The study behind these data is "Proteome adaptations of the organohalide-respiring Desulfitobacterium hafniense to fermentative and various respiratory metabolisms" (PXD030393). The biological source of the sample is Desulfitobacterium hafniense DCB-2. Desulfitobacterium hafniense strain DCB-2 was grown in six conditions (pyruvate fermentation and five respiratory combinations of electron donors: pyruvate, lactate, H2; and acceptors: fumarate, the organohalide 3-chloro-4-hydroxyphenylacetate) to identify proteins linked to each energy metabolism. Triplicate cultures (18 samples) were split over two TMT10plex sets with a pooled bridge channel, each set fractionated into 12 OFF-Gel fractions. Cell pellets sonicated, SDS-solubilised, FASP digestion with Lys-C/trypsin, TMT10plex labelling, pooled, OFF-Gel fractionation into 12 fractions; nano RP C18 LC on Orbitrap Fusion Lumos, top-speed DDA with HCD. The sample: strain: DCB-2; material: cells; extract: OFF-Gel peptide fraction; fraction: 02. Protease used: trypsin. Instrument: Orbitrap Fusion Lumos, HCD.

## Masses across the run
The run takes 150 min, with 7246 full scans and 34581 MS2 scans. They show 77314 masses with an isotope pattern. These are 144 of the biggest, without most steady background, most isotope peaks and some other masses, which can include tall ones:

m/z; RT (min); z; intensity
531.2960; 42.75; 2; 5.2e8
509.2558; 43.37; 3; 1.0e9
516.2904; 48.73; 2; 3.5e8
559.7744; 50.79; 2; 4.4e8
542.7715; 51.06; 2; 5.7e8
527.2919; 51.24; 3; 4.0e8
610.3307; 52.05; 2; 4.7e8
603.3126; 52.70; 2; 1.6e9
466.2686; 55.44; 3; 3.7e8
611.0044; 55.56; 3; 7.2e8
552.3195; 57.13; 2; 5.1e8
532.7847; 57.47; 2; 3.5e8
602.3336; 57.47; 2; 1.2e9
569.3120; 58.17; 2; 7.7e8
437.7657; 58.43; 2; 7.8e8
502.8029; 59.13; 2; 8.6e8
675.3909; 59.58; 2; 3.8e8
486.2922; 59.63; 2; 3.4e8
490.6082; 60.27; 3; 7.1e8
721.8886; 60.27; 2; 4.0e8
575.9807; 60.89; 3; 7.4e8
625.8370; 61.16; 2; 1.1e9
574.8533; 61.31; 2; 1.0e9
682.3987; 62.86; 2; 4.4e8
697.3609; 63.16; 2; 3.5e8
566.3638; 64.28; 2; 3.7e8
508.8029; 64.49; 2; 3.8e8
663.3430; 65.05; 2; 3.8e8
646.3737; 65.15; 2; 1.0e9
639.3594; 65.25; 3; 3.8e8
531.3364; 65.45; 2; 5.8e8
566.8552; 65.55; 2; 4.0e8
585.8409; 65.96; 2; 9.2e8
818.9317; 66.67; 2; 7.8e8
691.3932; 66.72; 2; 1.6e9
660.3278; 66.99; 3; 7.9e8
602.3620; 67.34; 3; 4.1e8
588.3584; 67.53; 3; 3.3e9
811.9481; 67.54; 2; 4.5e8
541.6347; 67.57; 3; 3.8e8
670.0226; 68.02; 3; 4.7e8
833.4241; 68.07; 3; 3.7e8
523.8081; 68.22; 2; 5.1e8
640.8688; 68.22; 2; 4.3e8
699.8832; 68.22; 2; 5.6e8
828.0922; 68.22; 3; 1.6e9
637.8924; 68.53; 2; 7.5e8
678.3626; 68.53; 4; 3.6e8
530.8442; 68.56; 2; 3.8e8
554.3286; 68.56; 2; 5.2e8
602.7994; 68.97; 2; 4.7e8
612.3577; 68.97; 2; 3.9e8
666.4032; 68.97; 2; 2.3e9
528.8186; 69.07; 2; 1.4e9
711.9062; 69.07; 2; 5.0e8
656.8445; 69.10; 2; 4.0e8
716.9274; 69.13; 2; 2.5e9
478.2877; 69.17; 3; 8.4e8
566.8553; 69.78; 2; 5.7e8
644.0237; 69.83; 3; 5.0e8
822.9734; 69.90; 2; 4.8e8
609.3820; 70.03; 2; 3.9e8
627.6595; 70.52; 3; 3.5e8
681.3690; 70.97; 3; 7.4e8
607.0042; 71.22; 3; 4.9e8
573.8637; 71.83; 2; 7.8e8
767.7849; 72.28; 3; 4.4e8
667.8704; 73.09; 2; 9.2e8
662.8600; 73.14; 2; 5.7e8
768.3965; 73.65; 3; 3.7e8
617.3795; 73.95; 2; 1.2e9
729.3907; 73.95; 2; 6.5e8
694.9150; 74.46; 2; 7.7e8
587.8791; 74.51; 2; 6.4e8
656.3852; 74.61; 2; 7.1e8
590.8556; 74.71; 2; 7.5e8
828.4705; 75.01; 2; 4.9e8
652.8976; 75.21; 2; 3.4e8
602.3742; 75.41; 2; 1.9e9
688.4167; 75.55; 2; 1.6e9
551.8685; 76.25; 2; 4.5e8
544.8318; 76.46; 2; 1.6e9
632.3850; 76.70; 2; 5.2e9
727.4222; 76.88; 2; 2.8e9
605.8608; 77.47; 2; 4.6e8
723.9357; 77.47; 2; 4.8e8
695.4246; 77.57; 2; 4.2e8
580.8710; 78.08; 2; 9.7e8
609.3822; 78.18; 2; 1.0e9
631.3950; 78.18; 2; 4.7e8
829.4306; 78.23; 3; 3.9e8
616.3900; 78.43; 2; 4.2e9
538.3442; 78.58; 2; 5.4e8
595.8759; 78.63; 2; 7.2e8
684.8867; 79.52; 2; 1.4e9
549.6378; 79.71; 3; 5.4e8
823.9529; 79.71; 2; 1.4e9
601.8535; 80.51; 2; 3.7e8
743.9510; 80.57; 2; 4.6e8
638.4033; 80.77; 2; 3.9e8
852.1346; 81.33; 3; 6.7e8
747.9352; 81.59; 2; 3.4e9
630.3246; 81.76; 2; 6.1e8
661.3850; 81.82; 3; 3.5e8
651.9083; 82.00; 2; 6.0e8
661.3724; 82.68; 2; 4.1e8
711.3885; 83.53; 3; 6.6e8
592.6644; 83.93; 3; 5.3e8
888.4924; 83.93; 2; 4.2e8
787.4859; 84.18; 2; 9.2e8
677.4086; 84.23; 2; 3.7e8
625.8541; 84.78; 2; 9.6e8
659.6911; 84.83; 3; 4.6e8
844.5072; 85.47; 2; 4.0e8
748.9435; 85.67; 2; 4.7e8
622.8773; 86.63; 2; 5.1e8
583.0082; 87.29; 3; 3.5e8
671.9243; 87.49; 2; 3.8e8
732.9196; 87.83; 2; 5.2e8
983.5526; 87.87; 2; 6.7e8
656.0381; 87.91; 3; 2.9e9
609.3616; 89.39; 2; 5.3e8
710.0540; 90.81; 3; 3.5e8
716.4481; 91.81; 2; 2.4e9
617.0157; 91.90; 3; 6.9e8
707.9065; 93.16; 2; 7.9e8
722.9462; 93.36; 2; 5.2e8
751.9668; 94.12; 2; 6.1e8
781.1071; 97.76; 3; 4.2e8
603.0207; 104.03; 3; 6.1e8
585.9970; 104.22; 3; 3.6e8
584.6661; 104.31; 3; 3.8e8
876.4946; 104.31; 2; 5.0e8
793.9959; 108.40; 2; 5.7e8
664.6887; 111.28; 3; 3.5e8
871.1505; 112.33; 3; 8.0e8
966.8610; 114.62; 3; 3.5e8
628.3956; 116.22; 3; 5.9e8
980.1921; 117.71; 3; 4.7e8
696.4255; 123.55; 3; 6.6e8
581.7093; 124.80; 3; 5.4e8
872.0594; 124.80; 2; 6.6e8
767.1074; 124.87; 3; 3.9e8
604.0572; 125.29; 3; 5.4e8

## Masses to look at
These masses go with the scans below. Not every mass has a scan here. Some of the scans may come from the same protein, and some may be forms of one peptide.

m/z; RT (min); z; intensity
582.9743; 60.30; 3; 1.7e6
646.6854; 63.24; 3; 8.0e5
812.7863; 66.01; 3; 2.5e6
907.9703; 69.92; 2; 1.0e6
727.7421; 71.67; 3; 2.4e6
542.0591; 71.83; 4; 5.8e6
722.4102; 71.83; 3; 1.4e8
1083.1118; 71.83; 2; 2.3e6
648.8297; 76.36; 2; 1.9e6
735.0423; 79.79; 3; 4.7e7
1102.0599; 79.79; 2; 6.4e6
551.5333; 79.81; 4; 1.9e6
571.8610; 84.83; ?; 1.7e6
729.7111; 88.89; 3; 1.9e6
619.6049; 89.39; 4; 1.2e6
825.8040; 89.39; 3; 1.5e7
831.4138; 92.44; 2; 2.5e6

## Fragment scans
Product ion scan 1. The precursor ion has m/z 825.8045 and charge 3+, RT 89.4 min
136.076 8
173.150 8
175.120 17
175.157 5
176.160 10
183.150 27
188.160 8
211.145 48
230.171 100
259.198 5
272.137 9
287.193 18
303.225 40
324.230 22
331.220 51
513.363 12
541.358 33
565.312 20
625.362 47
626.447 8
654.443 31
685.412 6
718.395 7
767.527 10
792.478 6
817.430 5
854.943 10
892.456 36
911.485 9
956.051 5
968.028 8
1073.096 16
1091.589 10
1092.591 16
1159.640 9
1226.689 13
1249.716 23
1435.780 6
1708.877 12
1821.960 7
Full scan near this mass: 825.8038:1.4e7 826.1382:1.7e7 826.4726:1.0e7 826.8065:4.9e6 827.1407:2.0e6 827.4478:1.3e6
Ion assignments: 175.120 (y1 +R), 565.312 (y4 +LYN), 892.456 (y7 +PTE), 1249.716 (y8 +K[+229.1629]), 625.362 (y8^2), 1435.780 (y10 +AD), 718.395 (y10^2), 1708.877 (y13 +SGE), 854.943 (y13^2), 1821.960 (y14 +I), 911.485 (y14^2), 968.028 (y15^2 +I), 1073.096 (y17^2 +PL), 331.220 (b1 +[+229.1629]-T), 541.358 (b3 +PL), 654.443 (b4 +I), 767.527 (b5 +I), 1226.689 (b10), 792.478 (b11^2 +K[+229.1629]), 956.051 (b14^2 +PTE), 272.137 (y2-NH3), 303.225 (a1), 513.363 (a3), 626.447 (a4), 183.150 (int PL-CO), 211.145 (int PL), 324.230 (int PLI), 685.412 (int K[+229.1629]PTE), 136.076 (immonium Y), 230.171 (tag ion)
ID: [+229.1629]-TPLIISGEADK[+229.1629]PTELYNR, probability 0.99
Source protein: Protein translocase subunit SecA (secA, Q24MT3)

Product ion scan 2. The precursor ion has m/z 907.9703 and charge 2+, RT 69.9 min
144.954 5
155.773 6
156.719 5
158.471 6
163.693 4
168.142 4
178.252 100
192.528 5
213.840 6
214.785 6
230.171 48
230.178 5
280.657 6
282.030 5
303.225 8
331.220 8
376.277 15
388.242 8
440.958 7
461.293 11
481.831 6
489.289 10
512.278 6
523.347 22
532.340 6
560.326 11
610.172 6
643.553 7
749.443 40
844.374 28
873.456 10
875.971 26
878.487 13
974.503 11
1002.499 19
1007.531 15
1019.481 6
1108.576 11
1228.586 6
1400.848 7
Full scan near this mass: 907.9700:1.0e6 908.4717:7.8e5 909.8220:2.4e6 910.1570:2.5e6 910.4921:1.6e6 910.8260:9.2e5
Ion assignments: 376.277 (y1 +K[+229.1629]), 523.347 (y2 +F), 749.443 (y4 +PE), 878.487 (y5 +E), 1007.531 (y6 +E), 1108.576 (y7 +T), 331.220 (b1 +[+229.1629]-T), 388.242 (b2 +G), 489.289 (b3 +T), 560.326 (b4 +A), 873.456 (b7-CH4SO), 1002.499 (b8-CH4SO), 303.225 (a1), 461.293 (a3), 875.971 (p-CH4SO^2), 230.171 (tag ion)
ID: [+229.1629]-TGTAM[+15.9949]TEEPEFK[+229.1629], probability 0.99
Source protein: Protein translocase subunit SecA (secA, Q24MT3)

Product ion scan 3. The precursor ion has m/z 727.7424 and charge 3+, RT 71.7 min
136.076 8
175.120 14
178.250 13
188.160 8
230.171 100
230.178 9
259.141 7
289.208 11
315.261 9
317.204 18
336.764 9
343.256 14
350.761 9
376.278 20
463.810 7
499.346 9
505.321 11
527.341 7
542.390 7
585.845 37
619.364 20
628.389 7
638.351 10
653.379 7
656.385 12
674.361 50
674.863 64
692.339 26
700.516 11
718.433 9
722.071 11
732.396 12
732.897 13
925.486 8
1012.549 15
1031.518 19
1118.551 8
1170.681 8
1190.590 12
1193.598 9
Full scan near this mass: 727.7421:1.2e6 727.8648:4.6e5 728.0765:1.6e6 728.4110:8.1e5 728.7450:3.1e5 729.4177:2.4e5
Ion assignments: nothing assigned
ID: unidentified

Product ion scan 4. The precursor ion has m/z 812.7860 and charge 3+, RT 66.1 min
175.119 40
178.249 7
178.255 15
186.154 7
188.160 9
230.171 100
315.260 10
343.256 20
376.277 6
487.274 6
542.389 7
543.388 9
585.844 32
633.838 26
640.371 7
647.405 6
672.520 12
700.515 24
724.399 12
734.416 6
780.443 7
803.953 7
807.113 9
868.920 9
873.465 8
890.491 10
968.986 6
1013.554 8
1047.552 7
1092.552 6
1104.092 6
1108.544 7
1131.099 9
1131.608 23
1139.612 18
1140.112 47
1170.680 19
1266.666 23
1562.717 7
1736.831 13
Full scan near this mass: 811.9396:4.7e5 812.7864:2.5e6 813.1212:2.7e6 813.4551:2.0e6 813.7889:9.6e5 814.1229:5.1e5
Ion assignments: 175.119 (y1 +R), 647.405 (y3 +K[+229.1629]D), 890.491 (y5 +NE), 1266.666 (y8 +YNV), 633.838 (y8^2), 1736.831 (y12), 868.920 (y12^2), 1047.552 (y13^2 +K[+229.1629]), 343.256 (b1 +[+229.1629]-L), 700.515 (b2 +K[+229.1629]), 1170.680 (b6), 585.844 (b6^2), 724.399 (b8^2 +YN), 1131.608 (b13^2), 873.465 (y5-NH3), 315.260 (a1), 672.520 (a2), 807.113 (p-NH3^3), 230.171 (tag ion)
ID: [+229.1629]-LK[+229.1629]PEEDYNVNEK[+229.1629]DR, probability 0.99
Source protein: Protein translocase subunit SecA (secA, Q24MT3)

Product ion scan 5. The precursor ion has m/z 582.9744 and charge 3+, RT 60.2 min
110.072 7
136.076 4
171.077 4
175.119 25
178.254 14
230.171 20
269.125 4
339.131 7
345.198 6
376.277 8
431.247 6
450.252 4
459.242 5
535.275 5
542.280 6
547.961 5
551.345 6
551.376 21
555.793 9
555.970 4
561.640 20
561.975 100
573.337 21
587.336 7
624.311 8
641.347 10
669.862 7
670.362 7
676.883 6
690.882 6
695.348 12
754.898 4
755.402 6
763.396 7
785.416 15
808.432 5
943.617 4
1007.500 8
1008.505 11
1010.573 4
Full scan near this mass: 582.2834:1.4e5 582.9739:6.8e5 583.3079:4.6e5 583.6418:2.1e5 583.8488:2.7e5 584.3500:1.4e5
Ion assignments: 175.119 (y1 +R), 573.337 (y5), 785.416 (y7 +PD), 345.198 (b1 +[+229.1629]-D), 459.242 (b2 +N), 542.280 (b3-CH4SO), 641.347 (b4-CH4SO), 431.247 (a2), 561.640 (p-CH4SO^3), 230.171 (tag ion)
ID: [+229.1629]-DNM[+15.9949]VTRPDGLVQ[+0.9840]R, probability 0.70 / something unlisted, probability 0.30
Source protein: Protein translocase subunit SecA (secA, Q24MT3), if the peptide is right

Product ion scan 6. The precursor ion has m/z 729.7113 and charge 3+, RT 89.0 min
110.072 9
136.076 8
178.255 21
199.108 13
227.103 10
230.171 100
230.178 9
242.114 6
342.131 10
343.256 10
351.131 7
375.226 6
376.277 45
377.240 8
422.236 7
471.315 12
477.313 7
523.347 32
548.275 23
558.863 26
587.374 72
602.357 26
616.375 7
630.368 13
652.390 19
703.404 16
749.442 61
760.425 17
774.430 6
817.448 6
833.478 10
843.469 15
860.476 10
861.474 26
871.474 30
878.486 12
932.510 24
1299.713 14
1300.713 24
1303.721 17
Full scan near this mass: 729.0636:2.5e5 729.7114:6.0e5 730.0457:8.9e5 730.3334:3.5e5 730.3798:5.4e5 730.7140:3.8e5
Compared with scan 2, the neutral mass is about 372.19 Da heavier. The peaks in common include scan 2's y1, y2, y4 and y5. Shifted by that mass: scan 2's b1 to 703.404 (b5 here), b2 to 760.425 (b6 here), b3 to 861.474 (b7 here), b4 to 932.510 (b8 here).
Ion assignments: 376.277 (y1 +K[+229.1629]), 523.347 (y2 +F), 652.390 (y3 +E), 749.442 (y4 +P), 375.226 (y4^2), 878.486 (y5 +E), 343.256 (b1 +[+229.1629]-L), 471.315 (b3 +AG), 602.357 (b4 +M), 703.404 (b5 +T), 760.425 (b6 +G), 861.474 (b7 +T), 932.510 (b8 +A), 860.476 (y5-H2O), 843.469 (b7-H2O), 833.478 (a7), 199.108 (int EP-CO), 227.103 (int EP), 230.171 (tag ion)
ID: [+229.1629]-LAGMTGTAM[+15.9949]TEEPEFK[+229.1629], probability 0.99
Source protein: Protein translocase subunit SecA (secA, Q24MT3)

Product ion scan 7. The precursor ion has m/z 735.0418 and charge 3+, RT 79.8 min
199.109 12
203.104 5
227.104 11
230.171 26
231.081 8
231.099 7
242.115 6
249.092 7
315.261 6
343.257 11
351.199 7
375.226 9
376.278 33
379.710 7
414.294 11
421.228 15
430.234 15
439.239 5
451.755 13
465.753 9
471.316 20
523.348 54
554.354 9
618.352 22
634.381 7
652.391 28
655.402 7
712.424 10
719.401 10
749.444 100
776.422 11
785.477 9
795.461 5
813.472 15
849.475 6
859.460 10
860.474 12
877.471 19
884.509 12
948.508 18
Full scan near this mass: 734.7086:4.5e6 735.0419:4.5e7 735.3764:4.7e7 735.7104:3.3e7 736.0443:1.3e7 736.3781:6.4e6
Relative to scan 6, the neutral mass is about 15.99 Da heavier. Shared peaks include scan 6's b1, b3, y1, y2, y3, y4 and y4^2. Shifted by that mass: that scan's b4 to 618.352, b5 to 719.401, b6 to 776.422, b7 to 877.471, b8 to 948.508.
Ion assignments: 376.278 (y1 +K[+229.1629]), 523.348 (y2 +F), 652.391 (y3 +E), 749.444 (y4 +P), 375.226 (y4^2), 343.257 (b1 +[+229.1629]-L), 414.294 (b2 +A), 471.316 (b3 +G), 618.352 (b4 +M[+15.9949]), 719.401 (b5 +T), 776.422 (b6 +G), 877.471 (b7 +T), 948.508 (b8 +A), 634.381 (y3-H2O), 860.474 (y5-H2O), 554.354 (b4-CH4SO), 655.402 (b5-CH4SO), 712.424 (b6-CH4SO), 813.472 (b7-CH4SO), 859.460 (b7-H2O), 884.509 (b8-CH4SO), 315.261 (a1), 849.475 (a7), 199.109 (int EP-CO), 203.104 (int TE-CO), 227.104 (int EP), 231.081 (int M[+15.9949]T-H2O), 231.099 (int TE), 249.092 (int M[+15.9949]T), 230.171 (tag ion)
ID: [+229.1629]-LAGM[+15.9949]TGTAM[+15.9949]TEEPEFK[+229.1629], probability 0.99
Source protein: Protein translocase subunit SecA (secA, Q24MT3)

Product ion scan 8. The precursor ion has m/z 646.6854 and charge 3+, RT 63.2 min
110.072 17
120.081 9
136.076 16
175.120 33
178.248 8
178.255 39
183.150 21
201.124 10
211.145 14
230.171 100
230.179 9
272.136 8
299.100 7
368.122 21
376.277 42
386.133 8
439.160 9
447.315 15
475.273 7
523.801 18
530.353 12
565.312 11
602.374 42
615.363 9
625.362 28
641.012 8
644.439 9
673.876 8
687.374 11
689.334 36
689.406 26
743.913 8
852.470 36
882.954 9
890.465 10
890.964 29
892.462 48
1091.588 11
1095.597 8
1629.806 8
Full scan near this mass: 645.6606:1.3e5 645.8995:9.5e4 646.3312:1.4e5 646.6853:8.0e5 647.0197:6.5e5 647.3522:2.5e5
Relative to scan 1, the neutral mass is about 537.36 Da lighter. Shared peaks include scan 1's y1, y4, y7 and y8^2. Shifted by that mass, divided by the ion's charge: scan 1's b10 to 689.334 (b5 here), b11^2 to 523.801 (b6^2 here), b14^2 to 687.374 (b9^2 here).
Ion assignments: 175.120 (y1 +R), 565.312 (y4 +LYN), 892.462 (y7 +PTE), 625.362 (y8^2 +K[+229.1629]), 689.334 (b5), 523.801 (b6^2 +K[+229.1629]), 687.374 (b9^2 +PTE), 743.913 (b10^2 +L), 272.136 (y2-NH3), 673.876 (y9-H2O^2), 475.273 (a3), 641.012 (p-NH3^3), 136.076 (immonium Y), 230.171 (tag ion)
ID: [+229.1629]-SGEADK[+229.1629]PTELYNR, probability 0.85 / something unlisted, probability 0.15
Source protein: Protein translocase subunit SecA (secA, Q24MT3)

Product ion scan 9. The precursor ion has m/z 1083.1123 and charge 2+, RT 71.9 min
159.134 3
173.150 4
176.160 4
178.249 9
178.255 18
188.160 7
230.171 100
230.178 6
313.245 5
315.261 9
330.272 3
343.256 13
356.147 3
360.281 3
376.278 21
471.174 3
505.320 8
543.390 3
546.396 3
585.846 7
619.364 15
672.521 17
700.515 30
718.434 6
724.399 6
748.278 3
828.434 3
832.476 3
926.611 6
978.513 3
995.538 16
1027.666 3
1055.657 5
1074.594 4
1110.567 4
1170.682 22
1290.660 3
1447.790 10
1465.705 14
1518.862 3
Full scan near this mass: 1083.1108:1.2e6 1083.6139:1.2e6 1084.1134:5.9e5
Against scan 4, this peptide measures about 271.13 Da lighter. The peaks in common include that scan's b1, b2, b6, b6^2 and b8^2. Shifted by that mass: scan 4's y3 to 376.278 (y1 here), y5 to 619.364 (y3 here), y8 to 995.538 (y6 here), y12 to 1465.705 (y10 here).
Ion assignments: 376.278 (y1 +K[+229.1629]), 505.320 (y2 +E), 619.364 (y3 +N), 718.434 (y4 +V), 832.476 (y5 +N), 995.538 (y6 +Y), 1110.567 (y7 +D), 1465.705 (y10 +PEE), 343.256 (b1 +[+229.1629]-L), 700.515 (b2 +K[+229.1629]), 926.611 (b4 +PE), 1055.657 (b5 +E), 1170.682 (b6 +D), 585.846 (b6^2), 1447.790 (b8 +YN), 724.399 (b8^2), 978.513 (y6-NH3), 315.261 (a1), 672.521 (a2), 1027.666 (a5), 1074.594 (p-NH3^2), 356.147 (int PEE), 471.174 (int PEED), 748.278 (int PEEDYN), 230.171 (tag ion)
ID: [+229.1629]-LK[+229.1629]PEEDYNVNEK[+229.1629], probability 0.99
Source protein: Protein translocase subunit SecA (secA, Q24MT3)

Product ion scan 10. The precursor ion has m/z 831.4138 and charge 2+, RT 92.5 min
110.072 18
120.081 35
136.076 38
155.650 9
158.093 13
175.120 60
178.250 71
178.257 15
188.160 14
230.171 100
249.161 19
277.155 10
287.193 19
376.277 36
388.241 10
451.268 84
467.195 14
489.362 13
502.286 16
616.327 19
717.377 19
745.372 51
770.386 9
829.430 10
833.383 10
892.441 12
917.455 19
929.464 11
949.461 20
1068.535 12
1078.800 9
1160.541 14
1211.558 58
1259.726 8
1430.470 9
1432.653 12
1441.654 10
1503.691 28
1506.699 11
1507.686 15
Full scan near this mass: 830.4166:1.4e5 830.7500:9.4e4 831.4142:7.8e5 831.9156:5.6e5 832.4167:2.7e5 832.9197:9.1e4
Ion assignments: 175.120 (y1 +R), 451.268 (y3 +YL), 770.386 (y6 +GFD), 917.455 (y7 +F), 1160.541 (y9 +NE), 287.193 (b1 +[+229.1629]-G), 388.241 (b2 +T), 502.286 (b3 +N), 616.327 (b4 +N), 745.372 (b5 +E), 892.441 (b6 +F), 949.461 (b7 +G), 1211.558 (b9 +FD), 158.093 (y1-NH3), 717.377 (a5), 249.161 (int YL-CO), 277.155 (int YL), 467.195 (int FGFD), 120.081 (immonium F), 136.076 (immonium Y), 230.171 (tag ion)
ID: [+229.1629]-GTNNEFGFDYLR, probability 0.99
Source protein: Protein translocase subunit SecA (secA, Q24MT3)

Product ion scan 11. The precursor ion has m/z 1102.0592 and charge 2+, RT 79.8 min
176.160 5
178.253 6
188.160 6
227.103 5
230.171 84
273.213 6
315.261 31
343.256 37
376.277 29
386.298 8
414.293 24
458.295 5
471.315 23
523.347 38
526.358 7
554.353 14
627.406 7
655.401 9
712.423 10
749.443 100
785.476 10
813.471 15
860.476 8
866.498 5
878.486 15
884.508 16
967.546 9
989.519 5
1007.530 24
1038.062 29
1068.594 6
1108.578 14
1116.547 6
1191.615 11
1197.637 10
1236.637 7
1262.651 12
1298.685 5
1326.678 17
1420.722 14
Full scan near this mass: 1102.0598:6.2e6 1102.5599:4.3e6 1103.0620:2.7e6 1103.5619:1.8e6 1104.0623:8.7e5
The same neutral mass as scan 7, in a different charge state and at about the same time. Shared peaks include scan 7's b1, b2, b3, y1, y2 and y4.
Ion assignments: 376.277 (y1 +K[+229.1629]), 523.347 (y2 +F), 749.443 (y4 +PE), 878.486 (y5 +E), 1007.530 (y6 +E), 1108.578 (y7 +T), 343.256 (b1 +[+229.1629]-L), 414.293 (b2 +A), 471.315 (b3 +G), 860.476 (y5-H2O), 989.519 (y6-H2O), 1191.615 (y8-CH4SO), 1262.651 (y9-CH4SO), 1420.722 (y11-CH4SO), 554.353 (b4-CH4SO), 655.401 (b5-CH4SO), 712.423 (b6-CH4SO), 813.471 (b7-CH4SO), 884.508 (b8-CH4SO), 315.261 (a1), 386.298 (a2), 227.103 (int EP), 230.171 (tag ion)
ID: [+229.1629]-LAGM[+15.9949]TGTAM[+15.9949]TEEPEFK[+229.1629], probability 0.99
Source protein: Protein translocase subunit SecA (secA, Q24MT3)

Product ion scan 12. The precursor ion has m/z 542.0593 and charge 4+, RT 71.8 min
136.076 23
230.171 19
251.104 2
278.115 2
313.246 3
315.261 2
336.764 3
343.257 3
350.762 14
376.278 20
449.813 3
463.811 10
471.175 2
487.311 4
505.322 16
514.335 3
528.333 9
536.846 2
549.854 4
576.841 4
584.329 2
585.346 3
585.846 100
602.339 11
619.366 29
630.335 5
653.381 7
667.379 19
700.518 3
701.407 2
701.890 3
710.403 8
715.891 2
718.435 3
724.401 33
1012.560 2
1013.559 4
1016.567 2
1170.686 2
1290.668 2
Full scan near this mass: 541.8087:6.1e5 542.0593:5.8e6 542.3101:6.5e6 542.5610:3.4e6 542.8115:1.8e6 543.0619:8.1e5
Same neutral mass as scan 9, in a different charge state and at about the same time. Shared peaks include that scan's b2, b6, b6^2, b8^2, y1, y2, y3 and y4.
Ion assignments: 376.278 (y1 +K[+229.1629]), 505.322 (y2 +E), 619.366 (y3 +N), 718.435 (y4 +V), 343.257 (b1 +[+229.1629]-L), 700.518 (b2 +K[+229.1629]), 350.762 (b2^2), 463.811 (b4^2 +PE), 528.333 (b5^2 +E), 1170.686 (b6 +D), 585.846 (b6^2), 667.379 (b7^2 +Y), 724.401 (b8^2 +N), 487.311 (y2-H2O), 602.339 (y3-NH3), 701.407 (y4-NH3), 576.841 (b6-H2O^2), 715.891 (b8-NH3^2), 315.261 (a1), 278.115 (int YN), 471.175 (int PEED), 136.076 (immonium Y), 230.171 (tag ion)
ID: [+229.1629]-LK[+229.1629]PEEDYNVNEK[+229.1629], probability 0.99
Source protein: Protein translocase subunit SecA (secA, Q24MT3)

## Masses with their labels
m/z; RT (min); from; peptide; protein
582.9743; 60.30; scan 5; [+229.1629]-DNM[+15.9949]VTRPDGLVQ[+0.9840]R (uncertain); secA, if the peptide is right
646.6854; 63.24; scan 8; [+229.1629]-SGEADK[+229.1629]PTELYNR; secA
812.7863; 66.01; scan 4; [+229.1629]-LK[+229.1629]PEEDYNVNEK[+229.1629]DR; secA
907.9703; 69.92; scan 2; [+229.1629]-TGTAM[+15.9949]TEEPEFK[+229.1629]; secA
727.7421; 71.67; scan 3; unknown; -
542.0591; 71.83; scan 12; [+229.1629]-LK[+229.1629]PEEDYNVNEK[+229.1629]; secA
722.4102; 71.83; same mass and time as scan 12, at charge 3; [+229.1629]-LK[+229.1629]PEEDYNVNEK[+229.1629]; secA
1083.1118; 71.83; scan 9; [+229.1629]-LK[+229.1629]PEEDYNVNEK[+229.1629]; secA
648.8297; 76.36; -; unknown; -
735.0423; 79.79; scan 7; [+229.1629]-LAGM[+15.9949]TGTAM[+15.9949]TEEPEFK[+229.1629]; secA
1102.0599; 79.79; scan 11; [+229.1629]-LAGM[+15.9949]TGTAM[+15.9949]TEEPEFK[+229.1629]; secA
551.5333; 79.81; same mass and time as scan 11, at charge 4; [+229.1629]-LAGM[+15.9949]TGTAM[+15.9949]TEEPEFK[+229.1629]; secA
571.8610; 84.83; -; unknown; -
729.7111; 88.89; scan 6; [+229.1629]-LAGMTGTAM[+15.9949]TEEPEFK[+229.1629]; secA
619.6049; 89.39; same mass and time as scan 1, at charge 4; [+229.1629]-TPLIISGEADK[+229.1629]PTELYNR; secA
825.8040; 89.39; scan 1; [+229.1629]-TPLIISGEADK[+229.1629]PTELYNR; secA
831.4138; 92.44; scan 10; [+229.1629]-GTNNEFGFDYLR; secA

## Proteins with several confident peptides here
- Scans 1, 2, 4, 6, 7, 8, 9, 10, 11 and 12: 7 peptides of Protein translocase subunit SecA (secA, Q24MT3). These scans cover residues 174-185, 218-235, 243-256 and 366-381 of its 834 residues. Scan 5 may belong here too.